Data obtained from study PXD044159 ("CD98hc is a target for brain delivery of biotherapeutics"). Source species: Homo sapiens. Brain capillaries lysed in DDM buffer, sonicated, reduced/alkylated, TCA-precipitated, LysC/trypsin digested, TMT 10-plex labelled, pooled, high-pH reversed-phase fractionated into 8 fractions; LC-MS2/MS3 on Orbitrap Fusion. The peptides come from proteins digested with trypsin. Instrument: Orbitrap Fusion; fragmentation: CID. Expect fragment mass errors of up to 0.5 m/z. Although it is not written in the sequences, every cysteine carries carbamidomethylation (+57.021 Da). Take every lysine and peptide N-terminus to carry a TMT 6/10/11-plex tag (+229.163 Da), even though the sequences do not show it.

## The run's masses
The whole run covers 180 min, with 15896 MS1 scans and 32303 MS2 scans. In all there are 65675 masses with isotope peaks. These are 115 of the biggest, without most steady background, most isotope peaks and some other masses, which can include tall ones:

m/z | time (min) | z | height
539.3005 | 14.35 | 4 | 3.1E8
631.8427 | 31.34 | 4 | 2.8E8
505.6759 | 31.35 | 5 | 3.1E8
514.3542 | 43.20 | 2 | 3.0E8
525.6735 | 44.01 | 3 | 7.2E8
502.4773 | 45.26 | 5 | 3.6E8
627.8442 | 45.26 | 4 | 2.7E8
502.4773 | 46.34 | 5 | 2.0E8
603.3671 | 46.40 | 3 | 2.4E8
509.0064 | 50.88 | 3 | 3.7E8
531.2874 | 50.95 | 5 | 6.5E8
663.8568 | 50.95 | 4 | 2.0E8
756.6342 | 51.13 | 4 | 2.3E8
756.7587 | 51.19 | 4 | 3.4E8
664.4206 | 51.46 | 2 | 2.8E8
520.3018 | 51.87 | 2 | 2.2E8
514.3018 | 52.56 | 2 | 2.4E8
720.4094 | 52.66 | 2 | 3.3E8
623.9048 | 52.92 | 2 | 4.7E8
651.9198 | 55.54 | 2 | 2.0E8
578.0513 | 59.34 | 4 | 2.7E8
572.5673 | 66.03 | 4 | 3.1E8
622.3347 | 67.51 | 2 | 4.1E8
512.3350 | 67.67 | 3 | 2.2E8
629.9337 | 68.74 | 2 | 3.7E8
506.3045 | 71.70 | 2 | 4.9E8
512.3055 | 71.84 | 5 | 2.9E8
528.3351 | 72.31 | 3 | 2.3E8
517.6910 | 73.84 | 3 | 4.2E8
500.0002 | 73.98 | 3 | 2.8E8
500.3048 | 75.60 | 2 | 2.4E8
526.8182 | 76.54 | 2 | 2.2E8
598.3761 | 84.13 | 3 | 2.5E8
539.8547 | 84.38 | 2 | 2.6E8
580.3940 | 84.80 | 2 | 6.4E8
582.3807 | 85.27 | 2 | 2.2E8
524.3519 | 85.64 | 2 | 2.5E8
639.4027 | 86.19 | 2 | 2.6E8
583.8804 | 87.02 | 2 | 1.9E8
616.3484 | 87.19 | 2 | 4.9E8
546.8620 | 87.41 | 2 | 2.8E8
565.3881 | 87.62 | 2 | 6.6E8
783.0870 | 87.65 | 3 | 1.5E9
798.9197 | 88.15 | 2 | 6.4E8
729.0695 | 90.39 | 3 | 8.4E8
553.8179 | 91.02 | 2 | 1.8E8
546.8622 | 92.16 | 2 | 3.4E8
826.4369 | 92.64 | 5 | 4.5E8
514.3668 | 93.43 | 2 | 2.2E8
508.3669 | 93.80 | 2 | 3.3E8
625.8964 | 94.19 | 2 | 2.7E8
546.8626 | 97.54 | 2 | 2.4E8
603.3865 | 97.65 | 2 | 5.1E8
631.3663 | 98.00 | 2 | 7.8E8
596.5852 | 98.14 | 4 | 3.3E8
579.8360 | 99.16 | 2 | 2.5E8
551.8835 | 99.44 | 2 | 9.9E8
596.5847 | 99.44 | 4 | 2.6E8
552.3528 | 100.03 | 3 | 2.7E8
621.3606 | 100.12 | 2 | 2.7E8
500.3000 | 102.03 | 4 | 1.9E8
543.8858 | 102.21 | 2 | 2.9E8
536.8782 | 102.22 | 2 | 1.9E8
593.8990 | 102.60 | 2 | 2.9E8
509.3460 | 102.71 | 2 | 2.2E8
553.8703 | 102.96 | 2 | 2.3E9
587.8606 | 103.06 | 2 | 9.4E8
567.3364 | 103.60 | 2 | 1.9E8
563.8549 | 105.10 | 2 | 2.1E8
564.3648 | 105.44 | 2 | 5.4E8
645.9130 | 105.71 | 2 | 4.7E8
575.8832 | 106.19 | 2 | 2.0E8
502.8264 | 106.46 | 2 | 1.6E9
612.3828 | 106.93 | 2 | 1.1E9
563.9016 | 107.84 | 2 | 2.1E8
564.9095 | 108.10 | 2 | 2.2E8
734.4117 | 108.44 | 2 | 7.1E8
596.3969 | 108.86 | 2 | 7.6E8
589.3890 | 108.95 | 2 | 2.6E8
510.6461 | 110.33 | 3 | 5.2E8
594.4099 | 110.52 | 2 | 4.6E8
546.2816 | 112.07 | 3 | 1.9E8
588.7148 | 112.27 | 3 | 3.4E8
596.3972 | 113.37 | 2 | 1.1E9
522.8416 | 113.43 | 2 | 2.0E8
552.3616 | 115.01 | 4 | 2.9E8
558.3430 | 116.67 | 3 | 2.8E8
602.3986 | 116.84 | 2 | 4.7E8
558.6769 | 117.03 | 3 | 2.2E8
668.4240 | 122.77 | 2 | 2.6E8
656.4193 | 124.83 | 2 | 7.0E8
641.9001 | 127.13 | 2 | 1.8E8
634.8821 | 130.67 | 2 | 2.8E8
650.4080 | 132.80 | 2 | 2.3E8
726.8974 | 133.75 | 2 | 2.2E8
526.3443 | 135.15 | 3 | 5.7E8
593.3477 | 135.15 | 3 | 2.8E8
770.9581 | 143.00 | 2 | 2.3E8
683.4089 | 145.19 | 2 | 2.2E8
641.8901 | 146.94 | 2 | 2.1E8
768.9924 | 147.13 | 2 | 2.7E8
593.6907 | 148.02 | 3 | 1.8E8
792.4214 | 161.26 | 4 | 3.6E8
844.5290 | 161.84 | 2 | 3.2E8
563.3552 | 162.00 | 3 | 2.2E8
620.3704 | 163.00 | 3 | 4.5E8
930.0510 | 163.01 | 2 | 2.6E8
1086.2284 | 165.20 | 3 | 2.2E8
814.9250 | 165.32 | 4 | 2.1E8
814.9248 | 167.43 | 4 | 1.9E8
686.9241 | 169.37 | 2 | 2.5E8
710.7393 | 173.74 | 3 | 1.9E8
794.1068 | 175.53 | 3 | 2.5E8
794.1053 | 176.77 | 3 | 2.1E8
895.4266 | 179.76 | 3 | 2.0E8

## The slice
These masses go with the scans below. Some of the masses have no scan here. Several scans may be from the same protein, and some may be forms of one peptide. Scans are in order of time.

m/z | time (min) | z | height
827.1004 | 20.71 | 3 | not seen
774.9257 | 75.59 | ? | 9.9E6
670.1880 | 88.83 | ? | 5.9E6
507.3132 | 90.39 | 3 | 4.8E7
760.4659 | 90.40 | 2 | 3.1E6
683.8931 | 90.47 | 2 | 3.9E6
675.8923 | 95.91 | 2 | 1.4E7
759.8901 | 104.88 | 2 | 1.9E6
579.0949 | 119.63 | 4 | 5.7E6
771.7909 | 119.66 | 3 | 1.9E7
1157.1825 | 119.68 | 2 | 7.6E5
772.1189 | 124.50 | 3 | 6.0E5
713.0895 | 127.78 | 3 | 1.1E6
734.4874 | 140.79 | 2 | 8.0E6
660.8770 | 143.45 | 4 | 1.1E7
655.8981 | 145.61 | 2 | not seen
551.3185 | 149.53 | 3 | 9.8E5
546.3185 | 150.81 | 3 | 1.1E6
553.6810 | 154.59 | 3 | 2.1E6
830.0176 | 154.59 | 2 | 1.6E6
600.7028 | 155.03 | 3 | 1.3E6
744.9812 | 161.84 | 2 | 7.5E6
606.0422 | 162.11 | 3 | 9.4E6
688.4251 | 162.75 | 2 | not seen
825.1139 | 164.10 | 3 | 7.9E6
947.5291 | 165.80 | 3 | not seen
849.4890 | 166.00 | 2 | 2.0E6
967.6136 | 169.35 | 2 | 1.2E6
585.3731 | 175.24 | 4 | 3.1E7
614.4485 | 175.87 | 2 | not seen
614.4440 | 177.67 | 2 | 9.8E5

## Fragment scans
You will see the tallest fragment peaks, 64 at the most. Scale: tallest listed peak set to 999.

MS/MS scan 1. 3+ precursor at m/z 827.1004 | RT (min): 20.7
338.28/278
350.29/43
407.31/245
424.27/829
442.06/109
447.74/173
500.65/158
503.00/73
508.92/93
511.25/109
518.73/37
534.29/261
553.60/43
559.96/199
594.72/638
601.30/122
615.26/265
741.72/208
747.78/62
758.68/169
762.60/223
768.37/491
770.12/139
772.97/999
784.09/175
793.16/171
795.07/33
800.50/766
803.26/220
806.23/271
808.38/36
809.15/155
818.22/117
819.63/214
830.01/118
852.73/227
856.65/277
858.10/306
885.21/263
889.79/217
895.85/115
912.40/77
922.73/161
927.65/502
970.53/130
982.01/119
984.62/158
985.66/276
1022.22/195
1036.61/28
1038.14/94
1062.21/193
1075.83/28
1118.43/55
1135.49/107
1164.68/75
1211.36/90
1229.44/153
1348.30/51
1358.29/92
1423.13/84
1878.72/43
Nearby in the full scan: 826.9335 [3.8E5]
Likeliest peptide: unknown

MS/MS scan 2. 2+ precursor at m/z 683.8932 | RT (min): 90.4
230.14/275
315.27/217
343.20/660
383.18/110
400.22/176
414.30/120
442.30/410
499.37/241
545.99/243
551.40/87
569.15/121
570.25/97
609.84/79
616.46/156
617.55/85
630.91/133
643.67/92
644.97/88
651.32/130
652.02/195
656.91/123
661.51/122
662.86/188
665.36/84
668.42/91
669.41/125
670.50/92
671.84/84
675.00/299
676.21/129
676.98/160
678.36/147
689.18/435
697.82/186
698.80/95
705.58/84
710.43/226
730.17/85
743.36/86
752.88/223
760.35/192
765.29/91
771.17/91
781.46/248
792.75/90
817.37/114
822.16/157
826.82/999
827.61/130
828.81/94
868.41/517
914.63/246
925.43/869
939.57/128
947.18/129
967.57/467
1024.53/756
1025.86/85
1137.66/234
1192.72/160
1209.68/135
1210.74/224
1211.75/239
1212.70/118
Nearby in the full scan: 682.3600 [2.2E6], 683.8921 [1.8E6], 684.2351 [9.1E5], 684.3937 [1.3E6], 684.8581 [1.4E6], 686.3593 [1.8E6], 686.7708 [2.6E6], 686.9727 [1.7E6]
Likeliest peptide: LVGPGQWPGAR (prob. 99%)
Source protein: Flavin-containing monooxygenase 3 (FMO3, P31513)
Peak identities: 925.43 [y9]; 1024.53 [y10]; 343.20 [b1]; 868.41 [y8]; 967.57 [b7]; 442.30 [b2]; 675.00 [parent-H2O++]; 781.46 [b6]; 499.37 [b3]; 315.27 [a1]; 400.22 [y4]; 1192.72 [b10]; 939.57 [a7]; 414.30 [a2]; 383.18 [y4-NH3]

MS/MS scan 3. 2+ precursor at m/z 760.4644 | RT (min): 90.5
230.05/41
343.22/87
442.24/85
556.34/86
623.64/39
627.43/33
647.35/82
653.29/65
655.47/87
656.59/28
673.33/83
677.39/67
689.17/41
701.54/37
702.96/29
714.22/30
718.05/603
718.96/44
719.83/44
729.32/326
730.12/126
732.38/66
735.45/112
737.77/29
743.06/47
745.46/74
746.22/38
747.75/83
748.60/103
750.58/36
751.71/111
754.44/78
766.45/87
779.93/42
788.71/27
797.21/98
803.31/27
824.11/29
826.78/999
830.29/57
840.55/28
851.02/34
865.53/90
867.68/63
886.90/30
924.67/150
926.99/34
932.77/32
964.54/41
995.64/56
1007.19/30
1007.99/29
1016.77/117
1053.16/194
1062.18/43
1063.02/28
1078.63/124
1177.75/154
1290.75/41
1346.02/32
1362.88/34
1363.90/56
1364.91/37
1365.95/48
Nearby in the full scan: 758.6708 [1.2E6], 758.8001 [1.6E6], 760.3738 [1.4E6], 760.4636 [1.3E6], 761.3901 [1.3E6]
Likeliest peptide: LVNVVLGAHNVR (prob. 99%)
Source protein: Myeloblastin (PRTN3, P24158)
Peak identities: 1177.75 [y11]; 924.67 [b7]; 1078.63 [y10]; 751.71 [parent-H2O++]; 865.53 [y8]; 655.47 [b4]; 766.45 [y7]; 343.22 [b1]; 556.34 [b3]; 442.24 [b2]; 673.33 [b11++]; 754.44 [b5]; 653.29 [y6]; 867.68 [b6]; 995.64 [b8]; 964.54 [y9]; 627.43 [a4]; 656.59 [b4 13C]

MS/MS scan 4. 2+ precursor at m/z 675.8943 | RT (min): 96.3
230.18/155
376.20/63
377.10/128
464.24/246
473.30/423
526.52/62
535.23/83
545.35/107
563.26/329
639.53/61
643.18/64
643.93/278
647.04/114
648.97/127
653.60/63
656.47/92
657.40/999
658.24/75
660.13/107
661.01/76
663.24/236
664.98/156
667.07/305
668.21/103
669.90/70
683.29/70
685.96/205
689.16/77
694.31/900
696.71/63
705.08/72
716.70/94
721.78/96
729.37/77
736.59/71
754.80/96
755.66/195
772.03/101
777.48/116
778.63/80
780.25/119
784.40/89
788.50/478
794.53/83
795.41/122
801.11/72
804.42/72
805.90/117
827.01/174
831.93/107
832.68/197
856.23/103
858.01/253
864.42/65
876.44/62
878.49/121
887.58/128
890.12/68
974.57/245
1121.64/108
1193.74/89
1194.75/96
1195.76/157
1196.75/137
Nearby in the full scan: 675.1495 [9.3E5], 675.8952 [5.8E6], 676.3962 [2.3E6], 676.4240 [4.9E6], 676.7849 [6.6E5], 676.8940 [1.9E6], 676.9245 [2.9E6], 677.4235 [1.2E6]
Likeliest peptide: FSVMPSPK (prob. 99%)
Source protein: Tubulin beta-2A chain (TUBB2A, Q13885) (or a close relative)
Peak identities: 657.40 [y4]; 694.31 [b4]; 788.50 [y5]; 473.30 [y2]; 563.26 [b3]; 667.07 [parent-H2O++]; 464.24 [b2]; 974.57 [y7]; 887.58 [y6]; 377.10 [b1]; 878.49 [b6]; 545.35 [b3-H2O]; 535.23 [a3]; 658.24 [y4 13C]; 376.20 [y1]; 639.53 [y4-H2O]

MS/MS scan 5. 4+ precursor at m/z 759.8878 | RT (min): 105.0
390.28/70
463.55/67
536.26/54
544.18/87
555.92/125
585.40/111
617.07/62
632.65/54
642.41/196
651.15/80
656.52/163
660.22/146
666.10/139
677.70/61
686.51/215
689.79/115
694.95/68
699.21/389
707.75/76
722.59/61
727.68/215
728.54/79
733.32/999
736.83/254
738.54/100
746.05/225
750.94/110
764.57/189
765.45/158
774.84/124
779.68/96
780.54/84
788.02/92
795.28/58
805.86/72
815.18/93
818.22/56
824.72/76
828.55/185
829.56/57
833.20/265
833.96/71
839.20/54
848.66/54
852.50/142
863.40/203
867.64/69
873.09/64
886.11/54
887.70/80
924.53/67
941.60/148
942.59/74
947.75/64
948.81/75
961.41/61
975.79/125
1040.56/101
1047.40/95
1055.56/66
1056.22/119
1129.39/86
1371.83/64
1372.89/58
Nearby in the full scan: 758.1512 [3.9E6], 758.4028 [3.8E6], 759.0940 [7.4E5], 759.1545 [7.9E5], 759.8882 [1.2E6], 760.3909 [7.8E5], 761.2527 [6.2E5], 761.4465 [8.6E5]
Likeliest peptide: GNPGSHFCGGTLIHPSFVLTAAHCLR with an M+1 precursor (prob. 99%)
Source protein: Myeloblastin (PRTN3, P24158)
Peak identities: 699.21 [b18+++]; 833.20 [b14++]; 736.83 [b19+++]; 746.05 [y13-H2O++]; 686.51 [y12++]; 642.41 [b5]; 764.57 [b13++]; 828.55 [y7]; 656.52 [y5]; 941.60 [y8]; 666.10 [b17+++]; 975.79 [y18++]; 555.92 [b14+++]; 585.40 [y4]; 1040.56 [y9]; 544.18 [b8++]; 1129.39 [y20++]; 651.15 [y18+++ or b11++]; 942.59 [y8 13C]; 390.28 [b6++]; 924.53 [y8-NH3]; 1055.56 [y19++]; 1371.83 [y12]; 1372.89 [y12 13C]; 829.56 [y7 13C]

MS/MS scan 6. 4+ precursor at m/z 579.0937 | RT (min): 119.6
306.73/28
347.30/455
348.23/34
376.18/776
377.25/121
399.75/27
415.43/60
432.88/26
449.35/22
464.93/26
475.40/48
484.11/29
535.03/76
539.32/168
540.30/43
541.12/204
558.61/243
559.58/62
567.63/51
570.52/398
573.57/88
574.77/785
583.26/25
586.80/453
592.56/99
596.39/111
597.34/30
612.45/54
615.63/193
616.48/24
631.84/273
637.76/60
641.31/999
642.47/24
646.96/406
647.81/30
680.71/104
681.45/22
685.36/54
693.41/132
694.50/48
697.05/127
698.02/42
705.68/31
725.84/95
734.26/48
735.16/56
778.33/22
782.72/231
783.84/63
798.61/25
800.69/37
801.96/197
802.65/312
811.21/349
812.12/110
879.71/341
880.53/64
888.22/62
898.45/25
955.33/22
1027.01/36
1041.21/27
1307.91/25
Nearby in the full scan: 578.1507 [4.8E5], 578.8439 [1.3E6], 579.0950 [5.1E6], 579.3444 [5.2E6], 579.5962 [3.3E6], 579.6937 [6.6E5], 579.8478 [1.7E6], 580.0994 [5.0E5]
Likeliest peptide: KPFTAILYGNGPGYK (prob. 99%)
Source protein: Alkaline phosphatase, tissue-nonspecific isozyme (ALPL, P05186)
Peak identities: 574.77 [parent-H2O++++]; 376.18 [y1]; 347.30 [y4++]; 811.21 [b11++]; 782.72 [b10++]; 801.96 [b11-H2O++]; 615.63 [b7++]; 539.32 [y2]; 693.41 [y4]; 697.05 [b8++]; 377.25 [y1 13C]; 596.39 [y3]; 725.84 [b9++]; 888.22 [b13++]; 694.50 [y4 13C]; 540.30 [y2 13C]; 597.34 [y3 13C]; 432.88 [y6++]

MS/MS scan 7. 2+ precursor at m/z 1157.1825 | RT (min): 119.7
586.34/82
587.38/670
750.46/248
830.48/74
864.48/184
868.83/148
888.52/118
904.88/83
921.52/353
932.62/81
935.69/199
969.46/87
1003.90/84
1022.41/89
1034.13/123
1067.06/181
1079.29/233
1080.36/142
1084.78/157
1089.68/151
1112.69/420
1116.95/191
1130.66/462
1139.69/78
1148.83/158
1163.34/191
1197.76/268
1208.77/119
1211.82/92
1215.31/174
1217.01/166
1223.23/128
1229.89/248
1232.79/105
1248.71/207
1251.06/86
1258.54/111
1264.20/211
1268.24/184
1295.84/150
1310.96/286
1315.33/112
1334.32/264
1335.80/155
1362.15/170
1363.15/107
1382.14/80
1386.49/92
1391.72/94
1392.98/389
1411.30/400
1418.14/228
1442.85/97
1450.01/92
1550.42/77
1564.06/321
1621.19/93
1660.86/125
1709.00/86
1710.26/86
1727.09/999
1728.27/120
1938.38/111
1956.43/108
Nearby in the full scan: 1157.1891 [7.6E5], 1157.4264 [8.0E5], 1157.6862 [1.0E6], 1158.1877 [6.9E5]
Likeliest peptide: KPFTAILYGNGPGYK (prob. 99%)
Source protein: Alkaline phosphatase, tissue-nonspecific isozyme (ALPL, P05186)
Peak identities: 1727.09 [y14]; 587.38 [b1]; 1392.98 [b8]; 921.52 [y7]; 1564.06 [b10]; 1310.96 [y10]; 1197.76 [y9]; 750.46 [y5]; 1229.89 [b7]; 1116.95 [b6]; 864.48 [y6]; 1084.78 [y8]; 1728.27 [y14 13C]; 1938.38 [b14]; 1621.19 [b11]; 1211.82 [b7-H2O]; 1450.01 [b9]; 1709.00 [y14-H2O]; 1003.90 [b5]; 932.62 [b4]

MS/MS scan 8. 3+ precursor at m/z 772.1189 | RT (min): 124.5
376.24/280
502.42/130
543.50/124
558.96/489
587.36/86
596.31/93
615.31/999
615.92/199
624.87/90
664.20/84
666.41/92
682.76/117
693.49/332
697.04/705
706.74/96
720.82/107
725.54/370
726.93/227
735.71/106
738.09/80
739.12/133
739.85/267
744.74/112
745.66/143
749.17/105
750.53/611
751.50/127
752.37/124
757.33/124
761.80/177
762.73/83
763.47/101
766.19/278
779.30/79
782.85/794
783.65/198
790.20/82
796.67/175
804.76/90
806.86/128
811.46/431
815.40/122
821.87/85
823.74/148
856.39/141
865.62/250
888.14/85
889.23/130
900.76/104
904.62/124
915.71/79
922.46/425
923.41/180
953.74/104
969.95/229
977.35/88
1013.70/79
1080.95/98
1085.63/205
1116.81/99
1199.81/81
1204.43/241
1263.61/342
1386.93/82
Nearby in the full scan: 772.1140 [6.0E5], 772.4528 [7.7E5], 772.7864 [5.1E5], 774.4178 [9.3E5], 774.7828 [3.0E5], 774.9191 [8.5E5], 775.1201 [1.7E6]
Relative to scan 7, the neutral mass is about 0.98 Da heavier. Shared peaks include scan 7's b1, b6 and y5.
Likeliest peptide: KPFTAILYGN[+0.9840]GPGYK (prob. 98%)
Source protein: Alkaline phosphatase, tissue-nonspecific isozyme (ALPL, P05186)
Peak identities: 615.31 [b7++]; 782.85 [b10++]; 697.04 [b8++]; 750.53 [y5]; 558.96 [b6++]; 811.46 [b11++]; 922.46 [y7]; 725.54 [b9++]; 693.49 [y4]; 376.24 [y1]; 766.19 [parent-H2O+++]; 865.62 [y6]; 1085.63 [y8]; 923.41 [y7 13C]; 502.42 [b5++]; 751.50 [y5 13C]; 543.50 [y8++]; 1116.81 [b6]; 596.31 [y3]; 587.36 [b1]; 915.71 [b4-NH3]

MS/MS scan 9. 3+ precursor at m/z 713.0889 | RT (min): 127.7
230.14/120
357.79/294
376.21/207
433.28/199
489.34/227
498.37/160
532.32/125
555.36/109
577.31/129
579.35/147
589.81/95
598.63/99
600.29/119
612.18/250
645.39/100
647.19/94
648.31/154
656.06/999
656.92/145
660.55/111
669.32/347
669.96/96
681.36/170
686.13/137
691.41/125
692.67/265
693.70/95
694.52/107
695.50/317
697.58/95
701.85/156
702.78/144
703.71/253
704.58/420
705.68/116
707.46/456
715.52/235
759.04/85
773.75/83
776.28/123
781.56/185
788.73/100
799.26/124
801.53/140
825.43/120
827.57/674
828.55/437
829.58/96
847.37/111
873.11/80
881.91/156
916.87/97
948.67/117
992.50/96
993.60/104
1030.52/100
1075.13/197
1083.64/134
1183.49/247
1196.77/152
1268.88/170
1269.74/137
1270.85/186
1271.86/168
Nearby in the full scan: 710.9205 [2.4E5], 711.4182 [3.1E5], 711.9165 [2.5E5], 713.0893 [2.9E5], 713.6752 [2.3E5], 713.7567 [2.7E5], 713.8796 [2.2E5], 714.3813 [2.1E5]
Likeliest peptide: FTVHIPALNNSPQLK (prob. 99%)
Source protein: Sorting nexin-15 (SNX15, Q9NRS6)
Peak identities: 656.06 [y10++]; 827.57 [b5]; 707.46 [parent-H2O+++]; 828.55 [b5 13C]; 669.32 [b10++]; 357.79 [b4++ or y4++]; 612.18 [b9++]; 489.34 [y2]; 376.21 [y1]; 498.37 [b7++]; 881.91 [b14++]; 801.53 [y5]; 577.31 [b3]; 825.43 [b13++]

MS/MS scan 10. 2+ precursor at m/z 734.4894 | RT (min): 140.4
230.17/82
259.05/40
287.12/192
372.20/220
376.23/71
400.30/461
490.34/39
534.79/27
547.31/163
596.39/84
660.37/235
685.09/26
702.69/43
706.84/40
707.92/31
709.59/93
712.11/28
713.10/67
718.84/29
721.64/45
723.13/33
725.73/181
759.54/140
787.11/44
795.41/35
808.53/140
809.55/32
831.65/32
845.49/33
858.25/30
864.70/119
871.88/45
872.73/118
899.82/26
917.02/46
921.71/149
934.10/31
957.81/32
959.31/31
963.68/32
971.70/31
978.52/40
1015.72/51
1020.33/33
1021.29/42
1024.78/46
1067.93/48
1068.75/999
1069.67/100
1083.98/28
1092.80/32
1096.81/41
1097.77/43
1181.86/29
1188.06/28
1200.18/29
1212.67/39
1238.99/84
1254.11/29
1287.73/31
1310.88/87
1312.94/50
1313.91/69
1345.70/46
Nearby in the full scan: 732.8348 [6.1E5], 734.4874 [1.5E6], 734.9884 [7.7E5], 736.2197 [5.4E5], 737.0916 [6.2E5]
Likeliest peptide: GIPVLVLGNK (prob. 99%)
Source protein: ADP-ribosylation factor-like protein 8A (ARL8A, Q96BM9) (or a close relative)
Peak identities: 1068.75 [y8]; 400.30 [b2]; 660.37 [y4]; 372.20 [a2]; 287.12 [b1]; 725.73 [parent-H2O++]; 547.31 [y3]; 921.71 [b7]; 759.54 [y5]; 808.53 [b6]; 872.73 [y6]; 1069.67 [y8 13C]; 709.59 [b5]; 596.39 [b4]; 376.23 [y1]; 978.52 [b8]; 490.34 [y2]; 809.55 [b6 13C]; 1092.80 [b9]; 971.70 [y7]; 1181.86 [y9]

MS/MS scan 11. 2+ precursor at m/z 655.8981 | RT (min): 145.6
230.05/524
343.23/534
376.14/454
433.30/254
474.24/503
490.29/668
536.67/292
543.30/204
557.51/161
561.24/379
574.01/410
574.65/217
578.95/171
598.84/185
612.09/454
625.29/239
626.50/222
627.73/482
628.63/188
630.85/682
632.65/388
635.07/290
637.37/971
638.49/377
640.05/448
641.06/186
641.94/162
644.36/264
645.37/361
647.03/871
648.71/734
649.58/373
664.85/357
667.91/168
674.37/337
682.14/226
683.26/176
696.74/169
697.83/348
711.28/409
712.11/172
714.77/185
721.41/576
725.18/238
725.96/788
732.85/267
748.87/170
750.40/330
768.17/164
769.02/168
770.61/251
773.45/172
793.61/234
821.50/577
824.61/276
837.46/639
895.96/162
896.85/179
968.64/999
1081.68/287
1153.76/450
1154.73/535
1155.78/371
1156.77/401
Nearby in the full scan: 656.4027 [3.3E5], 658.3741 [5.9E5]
Likeliest peptide: M[+15.9949]IALFNK (prob. 95%)
Source protein: ADP-ribosylation factor-like protein 8A (ARL8A, Q96BM9)
Peak identities: 637.37 [y3]; 647.03 [parent-H2O++]; 490.29 [y2 or b2]; 821.50 [y5]; 376.14 [y1 or y4++]; 561.24 [b3]; 638.49 [y3 13C]; 674.37 [b4]; 750.40 [y4]; 543.30 [b3-H2O]

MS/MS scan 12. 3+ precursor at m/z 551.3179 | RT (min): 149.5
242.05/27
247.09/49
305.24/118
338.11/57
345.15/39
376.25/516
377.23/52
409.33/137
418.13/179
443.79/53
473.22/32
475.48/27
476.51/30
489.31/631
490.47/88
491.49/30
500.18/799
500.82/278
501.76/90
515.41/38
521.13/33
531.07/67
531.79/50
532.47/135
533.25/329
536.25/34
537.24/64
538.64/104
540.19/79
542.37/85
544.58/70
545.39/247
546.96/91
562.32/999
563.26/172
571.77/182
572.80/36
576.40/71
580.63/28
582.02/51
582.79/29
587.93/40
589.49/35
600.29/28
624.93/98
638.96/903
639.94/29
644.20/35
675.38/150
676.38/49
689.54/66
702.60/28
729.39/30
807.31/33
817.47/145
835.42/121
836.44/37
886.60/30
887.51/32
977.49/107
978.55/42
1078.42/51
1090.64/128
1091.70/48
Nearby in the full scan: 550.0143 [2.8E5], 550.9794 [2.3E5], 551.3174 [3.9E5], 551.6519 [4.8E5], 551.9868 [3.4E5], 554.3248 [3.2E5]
Likeliest peptide: FAQLQCLWK (prob. 99%)
Source protein: Solute carrier family 66 member 3 (SLC66A3, Q8N755)
Peak identities: 562.32 [y2]; 638.96 [b8++]; 489.31 [b6++]; 376.25 [y1]; 418.13 [y4++]; 563.26 [y2 13C]; 675.38 [y3]; 817.47 [b5]; 409.33 [b5++]; 1090.64 [b7]; 835.42 [y4]; 977.49 [b6]; 538.64 [y6++]; 576.40 [b3]; 689.54 [b4]; 676.38 [y3 13C]; 1091.70 [b7 13C]; 978.55 [b6 13C]; 345.15 [b4++]; 836.44 [y4 13C]

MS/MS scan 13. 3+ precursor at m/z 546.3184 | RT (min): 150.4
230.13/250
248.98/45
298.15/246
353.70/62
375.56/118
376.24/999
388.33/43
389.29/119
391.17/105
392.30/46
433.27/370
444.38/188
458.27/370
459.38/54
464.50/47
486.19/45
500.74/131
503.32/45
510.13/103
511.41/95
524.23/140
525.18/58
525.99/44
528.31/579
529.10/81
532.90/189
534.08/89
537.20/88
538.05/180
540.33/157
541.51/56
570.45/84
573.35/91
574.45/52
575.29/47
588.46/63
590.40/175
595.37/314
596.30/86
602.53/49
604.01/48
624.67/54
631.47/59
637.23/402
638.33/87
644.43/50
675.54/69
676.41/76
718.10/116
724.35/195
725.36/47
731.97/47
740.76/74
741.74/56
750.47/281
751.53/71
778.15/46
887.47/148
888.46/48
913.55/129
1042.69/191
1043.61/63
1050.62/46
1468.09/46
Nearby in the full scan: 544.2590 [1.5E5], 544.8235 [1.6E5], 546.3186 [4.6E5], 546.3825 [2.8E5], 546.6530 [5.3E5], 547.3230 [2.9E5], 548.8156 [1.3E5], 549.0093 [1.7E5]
Likeliest peptide: FFILYEHGLLR (prob. 99%)
Source protein: Myosin phosphatase Rho-interacting protein (MPRIP, Q6WCQ1)
Peak identities: 376.24 [b4++]; 637.23 [b3]; 458.27 [y4]; 595.37 [y5]; 750.47 [b4]; 230.13 [y4++]; 298.15 [y5++]; 724.35 [y6]; 1042.69 [b6]; 444.38 [y7++]; 590.40 [b7++]; 540.33 [parent-H2O+++]; 887.47 [y7]; 524.23 [b2]; 500.74 [y8++]; 913.55 [b5]; 638.33 [b3 13C]; 596.30 [y5 13C]; 751.53 [b4 13C]; 675.54 [b9++]; 1043.61 [b6 13C]; 353.70 [y6-H2O++]; 525.18 [b2 13C]; 459.38 [y4 13C]; 888.46 [y7 13C]; 731.97 [b10++]; 725.36 [y6 13C]

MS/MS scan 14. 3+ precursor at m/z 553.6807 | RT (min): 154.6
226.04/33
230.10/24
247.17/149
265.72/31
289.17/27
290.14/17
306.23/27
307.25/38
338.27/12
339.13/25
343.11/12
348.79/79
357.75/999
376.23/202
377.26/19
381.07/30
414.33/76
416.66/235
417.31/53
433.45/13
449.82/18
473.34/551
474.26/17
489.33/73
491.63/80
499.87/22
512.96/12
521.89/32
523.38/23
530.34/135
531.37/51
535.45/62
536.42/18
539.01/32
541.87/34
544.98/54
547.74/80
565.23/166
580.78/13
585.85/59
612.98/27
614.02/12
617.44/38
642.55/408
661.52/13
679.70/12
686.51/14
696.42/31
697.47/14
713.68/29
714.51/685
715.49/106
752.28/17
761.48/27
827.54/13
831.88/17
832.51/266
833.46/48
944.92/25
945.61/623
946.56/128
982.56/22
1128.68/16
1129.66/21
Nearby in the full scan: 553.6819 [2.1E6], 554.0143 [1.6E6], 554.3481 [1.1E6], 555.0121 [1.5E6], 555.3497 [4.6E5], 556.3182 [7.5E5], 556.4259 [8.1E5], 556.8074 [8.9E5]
Likeliest peptide: MTISVALPQLK (prob. 99%)
Source protein: A-kinase anchor protein 17A (AKAP17A, Q02040)
Peak identities: 357.75 [y4++]; 714.51 [y4]; 945.61 [b7]; 473.34 [b7++]; 642.55 [b10++]; 832.51 [b6]; 416.66 [b6++]; 376.23 [y1]; 946.56 [b7 13C]; 715.49 [y4 13C]; 547.74 [parent-H2O+++]; 414.33 [y5++]; 489.33 [y2]; 585.85 [b9++]; 833.46 [b6 13C]; 617.44 [y3]; 521.89 [b8++]; 696.42 [y4-H2O]; 761.48 [b5]; 377.26 [y1 13C]; 697.47 [y4-H2O 13C]; 827.54 [y5]

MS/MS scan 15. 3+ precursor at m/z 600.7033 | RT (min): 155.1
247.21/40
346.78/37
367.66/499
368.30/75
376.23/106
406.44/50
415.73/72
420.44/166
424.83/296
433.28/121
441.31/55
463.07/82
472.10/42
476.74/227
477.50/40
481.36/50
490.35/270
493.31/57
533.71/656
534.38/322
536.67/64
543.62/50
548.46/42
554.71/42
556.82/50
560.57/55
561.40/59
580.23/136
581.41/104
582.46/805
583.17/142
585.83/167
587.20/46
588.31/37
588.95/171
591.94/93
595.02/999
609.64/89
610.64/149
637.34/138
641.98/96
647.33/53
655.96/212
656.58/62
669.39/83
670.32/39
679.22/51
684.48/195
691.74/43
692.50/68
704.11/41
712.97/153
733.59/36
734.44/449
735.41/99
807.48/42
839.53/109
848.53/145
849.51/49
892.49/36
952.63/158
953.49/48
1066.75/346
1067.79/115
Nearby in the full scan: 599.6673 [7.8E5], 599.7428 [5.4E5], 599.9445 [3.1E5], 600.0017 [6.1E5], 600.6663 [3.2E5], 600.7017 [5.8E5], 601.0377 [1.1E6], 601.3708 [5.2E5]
Likeliest peptide: HLLVFINPFGGK (prob. 99%)
Source protein: Ceramide kinase (CERK, Q8TCT0)
Peak identities: 595.02 [parent-H2O+++]; 582.46 [b8++]; 533.71 [b7++]; 367.66 [y5++]; 734.44 [y5]; 1066.75 [b7]; 424.83 [y6++]; 490.35 [y3]; 476.74 [b6++]; 655.96 [b9++]; 684.48 [b10++]; 420.44 [b5++]; 952.63 [b6]; 712.97 [b11++]; 848.53 [y6]; 637.34 [y4]; 433.28 [y2]; 1067.79 [b7 13C]; 839.53 [b5]; 376.23 [y1]; 735.41 [y5 13C]; 692.50 [b4]; 481.36 [y7++]; 849.51 [y6 13C]; 953.49 [b6 13C]; 346.78 [b4++]

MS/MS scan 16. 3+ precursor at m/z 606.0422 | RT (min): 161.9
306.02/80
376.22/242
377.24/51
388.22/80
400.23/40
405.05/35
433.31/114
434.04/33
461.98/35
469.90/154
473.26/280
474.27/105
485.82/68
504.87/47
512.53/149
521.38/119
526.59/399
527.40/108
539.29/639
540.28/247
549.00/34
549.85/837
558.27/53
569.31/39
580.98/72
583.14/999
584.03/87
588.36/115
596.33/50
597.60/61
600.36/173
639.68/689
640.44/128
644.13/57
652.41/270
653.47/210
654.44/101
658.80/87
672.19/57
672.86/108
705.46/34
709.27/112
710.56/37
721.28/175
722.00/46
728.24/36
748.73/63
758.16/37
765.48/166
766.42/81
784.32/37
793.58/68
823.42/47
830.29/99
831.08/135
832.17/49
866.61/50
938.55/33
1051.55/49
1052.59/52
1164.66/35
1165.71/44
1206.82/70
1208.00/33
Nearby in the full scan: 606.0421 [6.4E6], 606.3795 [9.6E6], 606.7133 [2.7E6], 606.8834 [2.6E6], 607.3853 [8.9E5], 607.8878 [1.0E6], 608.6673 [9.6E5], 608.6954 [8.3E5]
Likeliest peptide: RLFEYILLYK (prob. 99%)
Source protein: Mammalian ependymin-related protein 1 (EPDR1, Q9UM22)
Peak identities: 583.14 [b7++]; 639.68 [b8++]; 539.29 [y2]; 526.59 [b6++]; 652.41 [y3]; 540.28 [y2 13C]; 376.22 [y1]; 721.28 [b9++]; 600.36 [parent-H2O+++]; 765.48 [y4]; 469.90 [b5++]; 521.38 [y6++ or y2-H2O]; 766.42 [y4 13C]; 388.22 [b4++]; 377.24 [y1 13C]; 1051.55 [b6]; 1164.66 [b7]; 938.55 [b5]

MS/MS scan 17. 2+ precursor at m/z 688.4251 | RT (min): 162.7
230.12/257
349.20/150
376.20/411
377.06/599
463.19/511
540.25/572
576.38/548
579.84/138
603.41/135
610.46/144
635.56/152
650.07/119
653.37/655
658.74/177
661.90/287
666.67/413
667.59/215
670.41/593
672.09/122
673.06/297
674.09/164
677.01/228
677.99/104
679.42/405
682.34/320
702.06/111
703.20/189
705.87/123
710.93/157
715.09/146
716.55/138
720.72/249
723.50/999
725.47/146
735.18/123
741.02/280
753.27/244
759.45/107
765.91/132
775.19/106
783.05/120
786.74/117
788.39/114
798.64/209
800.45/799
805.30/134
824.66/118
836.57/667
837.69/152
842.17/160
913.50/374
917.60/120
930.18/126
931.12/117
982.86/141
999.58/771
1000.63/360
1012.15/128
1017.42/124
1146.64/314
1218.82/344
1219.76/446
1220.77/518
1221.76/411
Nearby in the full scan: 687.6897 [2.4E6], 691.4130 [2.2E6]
Likeliest peptide: FYLFLSK (prob. 99%)
Source protein: Spectrin alpha chain, erythrocytic 1 (SPTA1, P02549)
Peak identities: 723.50 [y4]; 800.45 [b4]; 999.58 [y6]; 836.57 [y5]; 653.37 [b3]; 540.25 [b2]; 576.38 [y3]; 463.19 [y2]; 376.20 [y1]; 679.42 [parent-H2O++]; 913.50 [b5]; 837.69 [y5 13C]; 349.20 [a1]

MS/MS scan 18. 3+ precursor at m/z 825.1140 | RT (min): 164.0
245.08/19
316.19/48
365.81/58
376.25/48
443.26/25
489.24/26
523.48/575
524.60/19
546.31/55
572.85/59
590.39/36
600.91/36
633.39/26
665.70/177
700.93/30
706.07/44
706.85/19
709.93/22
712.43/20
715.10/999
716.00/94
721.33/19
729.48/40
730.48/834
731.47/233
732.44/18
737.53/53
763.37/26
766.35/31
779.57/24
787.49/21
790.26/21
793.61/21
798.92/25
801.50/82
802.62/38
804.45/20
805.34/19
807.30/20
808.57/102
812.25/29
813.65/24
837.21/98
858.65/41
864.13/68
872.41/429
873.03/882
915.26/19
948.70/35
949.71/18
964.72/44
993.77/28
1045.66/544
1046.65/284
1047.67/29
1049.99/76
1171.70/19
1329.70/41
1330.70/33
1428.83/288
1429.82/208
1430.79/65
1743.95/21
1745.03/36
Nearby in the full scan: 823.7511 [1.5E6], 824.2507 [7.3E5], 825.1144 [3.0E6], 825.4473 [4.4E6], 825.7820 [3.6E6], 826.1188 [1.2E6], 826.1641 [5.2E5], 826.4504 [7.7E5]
Likeliest peptide: none found

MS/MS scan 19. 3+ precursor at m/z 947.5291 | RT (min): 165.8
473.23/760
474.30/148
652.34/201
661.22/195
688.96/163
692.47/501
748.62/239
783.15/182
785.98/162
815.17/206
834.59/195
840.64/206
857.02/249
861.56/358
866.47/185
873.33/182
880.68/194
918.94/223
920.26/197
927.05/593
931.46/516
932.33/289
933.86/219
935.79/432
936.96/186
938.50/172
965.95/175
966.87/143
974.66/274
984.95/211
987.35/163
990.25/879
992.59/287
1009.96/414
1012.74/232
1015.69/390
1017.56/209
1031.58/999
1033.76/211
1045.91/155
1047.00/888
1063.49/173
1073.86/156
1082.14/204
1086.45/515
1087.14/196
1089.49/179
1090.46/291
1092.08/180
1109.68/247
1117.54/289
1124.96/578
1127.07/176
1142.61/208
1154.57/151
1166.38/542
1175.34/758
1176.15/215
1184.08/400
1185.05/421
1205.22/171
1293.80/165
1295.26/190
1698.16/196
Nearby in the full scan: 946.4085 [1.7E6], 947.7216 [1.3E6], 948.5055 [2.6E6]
Likeliest peptide: FLHMLSN[+0.9840]PVDLSNPAIISSTPK (prob. 30%); else FLHMLSNPVDLSNPAIISSTPK with an M+1 precursor (prob. 30%); else FLHMLSNPVDLSN[+0.9840]PAIISSTPK (prob. 30%)
Either deamidation, or the instrument picked a heavier isotope.
Source protein: Ral GTPase-activating protein subunit beta (RALGAPB, Q86X10)
Peak identities for the leading candidate: 1047.00 [b17++]; 473.23 [y2]; 1185.05 [b20++]; 861.56 [y6]; 1090.46 [b18++]; 974.66 [y7]; 748.62 [y5]; 1142.61 [y9 or a8]; 661.22 [y4]; 1045.91 [y8]; 474.30 [y2 13C]

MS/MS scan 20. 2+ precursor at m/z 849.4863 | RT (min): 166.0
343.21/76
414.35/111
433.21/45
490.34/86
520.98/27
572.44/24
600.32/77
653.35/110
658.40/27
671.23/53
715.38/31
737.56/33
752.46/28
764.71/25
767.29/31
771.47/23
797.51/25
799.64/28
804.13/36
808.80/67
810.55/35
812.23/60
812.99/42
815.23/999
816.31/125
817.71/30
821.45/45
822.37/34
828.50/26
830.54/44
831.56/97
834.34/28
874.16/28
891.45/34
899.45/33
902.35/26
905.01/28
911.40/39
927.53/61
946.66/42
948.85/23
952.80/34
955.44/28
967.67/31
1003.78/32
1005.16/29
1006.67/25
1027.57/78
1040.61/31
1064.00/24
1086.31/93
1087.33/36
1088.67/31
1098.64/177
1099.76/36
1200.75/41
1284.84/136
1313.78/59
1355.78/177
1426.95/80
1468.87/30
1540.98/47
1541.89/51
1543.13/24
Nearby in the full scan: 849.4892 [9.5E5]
Likeliest peptide: LAWAQQLCLLPR (prob. 99%)
Source protein: Ral GTPase-activating protein subunit beta (RALGAPB, Q86X10)
Peak identities: 1355.78 [y11]; 1098.64 [y9]; 1284.84 [y10]; 414.35 [b2]; 653.35 [b4-H2O]; 1426.95 [b10]; 1027.57 [y8]; 600.32 [b3]; 343.21 [b1]; 927.53 [b6]; 1313.78 [b9]; 1200.75 [b8]; 1099.76 [y9 13C]; 899.45 [y7]; 1040.61 [b7]; 658.40 [y5]; 572.44 [a3]

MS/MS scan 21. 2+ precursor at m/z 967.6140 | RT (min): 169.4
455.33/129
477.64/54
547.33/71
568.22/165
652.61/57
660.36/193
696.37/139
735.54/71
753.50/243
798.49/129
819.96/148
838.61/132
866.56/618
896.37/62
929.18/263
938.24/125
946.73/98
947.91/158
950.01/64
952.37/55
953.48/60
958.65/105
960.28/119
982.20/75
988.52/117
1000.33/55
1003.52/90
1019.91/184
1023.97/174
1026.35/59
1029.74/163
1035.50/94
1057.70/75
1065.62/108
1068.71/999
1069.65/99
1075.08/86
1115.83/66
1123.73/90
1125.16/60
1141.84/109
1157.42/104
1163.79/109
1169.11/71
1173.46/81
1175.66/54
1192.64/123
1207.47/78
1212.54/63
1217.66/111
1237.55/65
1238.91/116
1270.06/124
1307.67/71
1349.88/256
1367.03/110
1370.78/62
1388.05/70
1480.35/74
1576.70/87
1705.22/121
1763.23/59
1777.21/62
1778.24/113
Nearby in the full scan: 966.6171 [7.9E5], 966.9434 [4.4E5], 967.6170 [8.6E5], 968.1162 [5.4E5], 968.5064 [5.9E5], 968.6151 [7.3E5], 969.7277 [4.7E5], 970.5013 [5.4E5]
Relative to scan 10, this peptide measures about 466.25 Da heavier. Shared peaks include that scan's y3, y4 and y8. Shifted by that mass: that scan's b1 to 753.50 (b5 here), b2 to 866.56 (b6 here), b5 to 1175.66 (b9 here), b7 to 1388.05 (b11 here).
Likeliest peptide: PQLQGIPVLVLGNK (prob. 99%)
Source protein: ADP-ribosylation factor-like protein 8A (ARL8A, Q96BM9) (or a close relative)
Peak identities: 1068.71 [y8]; 866.56 [b6]; 1349.88 [y11-NH3]; 753.50 [b5]; 660.36 [y4]; 568.22 [b3]; 696.37 [b4]; 838.61 [a6]; 455.33 [b2]; 1238.91 [y10]; 1367.03 [y11]; 958.65 [parent-H2O++]; 1069.65 [y8 13C]; 547.33 [y3]; 735.54 [b5-H2O]; 1388.05 [b11]; 1370.78 [b11-NH3]; 1175.66 [b9]

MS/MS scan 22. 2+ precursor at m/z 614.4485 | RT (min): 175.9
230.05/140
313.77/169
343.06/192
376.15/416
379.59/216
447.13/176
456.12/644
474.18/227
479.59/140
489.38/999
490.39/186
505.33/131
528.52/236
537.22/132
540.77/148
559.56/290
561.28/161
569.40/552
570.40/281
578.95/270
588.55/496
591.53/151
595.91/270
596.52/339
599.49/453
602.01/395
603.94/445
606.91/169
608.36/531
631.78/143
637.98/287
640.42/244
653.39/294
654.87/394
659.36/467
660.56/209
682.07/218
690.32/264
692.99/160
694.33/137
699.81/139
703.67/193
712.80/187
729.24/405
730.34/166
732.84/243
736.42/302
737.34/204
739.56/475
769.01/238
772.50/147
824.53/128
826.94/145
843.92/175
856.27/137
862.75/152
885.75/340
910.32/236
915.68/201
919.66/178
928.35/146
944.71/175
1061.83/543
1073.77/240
Likeliest peptide: ILIAVLK (prob. 45%); else LLLAVLK (prob. 45%)
Mass alone cannot separate the I and L versions.
Source protein: Olfactory receptor 1L3 (OR1L3, Q8NH93) (or a close relative)
Peak identities for the leading candidate: 489.38 [y2]; 456.12 [b2]; 569.40 [b3]; 588.55 [y3]; 739.56 [b5]; 659.36 [y4]; 376.15 [y1]; 885.75 [y6]; 640.42 [b4]; 660.56 [y4 13C]; 343.06 [b1]; 490.39 [y2 13C]; 772.50 [y5]

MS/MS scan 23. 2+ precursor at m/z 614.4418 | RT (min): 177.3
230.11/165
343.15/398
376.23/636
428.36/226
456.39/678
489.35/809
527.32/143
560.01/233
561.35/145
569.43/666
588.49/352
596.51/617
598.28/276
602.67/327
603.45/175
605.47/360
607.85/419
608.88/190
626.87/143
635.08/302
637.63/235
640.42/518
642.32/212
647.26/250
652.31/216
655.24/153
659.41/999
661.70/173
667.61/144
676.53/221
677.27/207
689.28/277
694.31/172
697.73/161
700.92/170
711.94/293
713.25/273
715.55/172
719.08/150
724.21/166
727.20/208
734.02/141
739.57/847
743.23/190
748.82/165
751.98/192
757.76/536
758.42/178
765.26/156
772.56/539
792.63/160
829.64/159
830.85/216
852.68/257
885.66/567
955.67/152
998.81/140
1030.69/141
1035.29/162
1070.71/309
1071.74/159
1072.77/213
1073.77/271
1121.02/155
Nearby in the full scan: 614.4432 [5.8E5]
Likeliest peptide: ILIAVLK (prob. 50%); else LLLAVLK (prob. 50%)
Mass alone cannot separate the I and L versions.
Source protein: Olfactory receptor 1L3 (OR1L3, Q8NH93) (or a close relative)
Peak identities for the leading candidate: 659.41 [y4]; 739.57 [b5]; 489.35 [y2]; 456.39 [b2]; 569.43 [b3]; 376.23 [y1]; 885.66 [y6]; 772.56 [y5]; 640.42 [b4]; 343.15 [b1]; 605.47 [parent-H2O++]; 588.49 [y3]; 852.68 [b6]; 428.36 [a2]

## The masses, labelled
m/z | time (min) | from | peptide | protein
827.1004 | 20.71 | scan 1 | unassigned | -
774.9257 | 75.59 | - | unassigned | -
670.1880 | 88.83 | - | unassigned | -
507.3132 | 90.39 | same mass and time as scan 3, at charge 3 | LVNVVLGAHNVR | PRTN3
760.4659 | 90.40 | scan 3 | LVNVVLGAHNVR | PRTN3
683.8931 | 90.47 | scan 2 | LVGPGQWPGAR | FMO3
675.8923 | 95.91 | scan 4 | FSVMPSPK | TUBB2A (or a close relative)
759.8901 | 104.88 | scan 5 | GNPGSHFCGGTLIHPSFVLTAAHCLR with an M+1 precursor | PRTN3
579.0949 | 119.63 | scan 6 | KPFTAILYGNGPGYK | ALPL
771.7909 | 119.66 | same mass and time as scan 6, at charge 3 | KPFTAILYGNGPGYK | ALPL
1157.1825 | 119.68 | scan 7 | KPFTAILYGNGPGYK | ALPL
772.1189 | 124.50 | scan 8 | KPFTAILYGN[+0.9840]GPGYK | ALPL
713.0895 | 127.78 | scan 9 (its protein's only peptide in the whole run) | FTVHIPALNNSPQLK | SNX15 (rests on one peptide)
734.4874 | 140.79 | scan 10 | GIPVLVLGNK | ARL8A (or a close relative)
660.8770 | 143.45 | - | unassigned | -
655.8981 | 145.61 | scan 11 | M[+15.9949]IALFNK | ARL8A
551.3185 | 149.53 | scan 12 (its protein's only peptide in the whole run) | FAQLQCLWK | SLC66A3 (rests on one peptide)
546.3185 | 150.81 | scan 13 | FFILYEHGLLR | MPRIP
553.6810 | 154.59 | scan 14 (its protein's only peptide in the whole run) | MTISVALPQLK | AKAP17A (rests on one peptide)
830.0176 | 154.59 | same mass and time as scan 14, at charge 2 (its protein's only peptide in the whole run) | MTISVALPQLK | AKAP17A (rests on one peptide)
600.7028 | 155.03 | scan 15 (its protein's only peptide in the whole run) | HLLVFINPFGGK | CERK (rests on one peptide)
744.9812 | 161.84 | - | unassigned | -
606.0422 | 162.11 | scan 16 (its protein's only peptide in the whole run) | RLFEYILLYK | EPDR1 (rests on one peptide)
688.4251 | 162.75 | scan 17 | FYLFLSK | SPTA1
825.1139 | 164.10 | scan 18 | unassigned | -
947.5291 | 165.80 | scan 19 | FLHMLSN[+0.9840]PVDLSNPAIISSTPK (uncertain) | RALGAPB
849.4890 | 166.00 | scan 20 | LAWAQQLCLLPR | RALGAPB
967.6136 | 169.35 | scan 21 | PQLQGIPVLVLGNK | ARL8A (or a close relative)
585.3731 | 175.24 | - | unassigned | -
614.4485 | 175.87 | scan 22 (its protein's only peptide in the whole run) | ILIAVLK (I or L uncertain) | OR1L3 (or a close relative) (rests on one peptide)
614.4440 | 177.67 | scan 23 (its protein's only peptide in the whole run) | ILIAVLK (I or L uncertain) | OR1L3 (or a close relative) (rests on one peptide)

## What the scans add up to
- Scans 3 and 5: 2 peptides of Myeloblastin (PRTN3, P24158). These scans cover residues 49-74 and 80-91 of its 256 residues.
- Scans 10, 11 and 21: 3 peptides of ADP-ribosylation factor-like protein 8A (ARL8A, Q96BM9). These scans cover residues 1-7 and 118-131 of its 186 residues. 2 of the peptides could also come from a close relative.
- Scans 19 and 20: 2 peptides of Ral GTPase-activating protein subunit beta (RALGAPB, Q86X10). These scans cover residues 286-307 and 985-996 of its 1494 residues.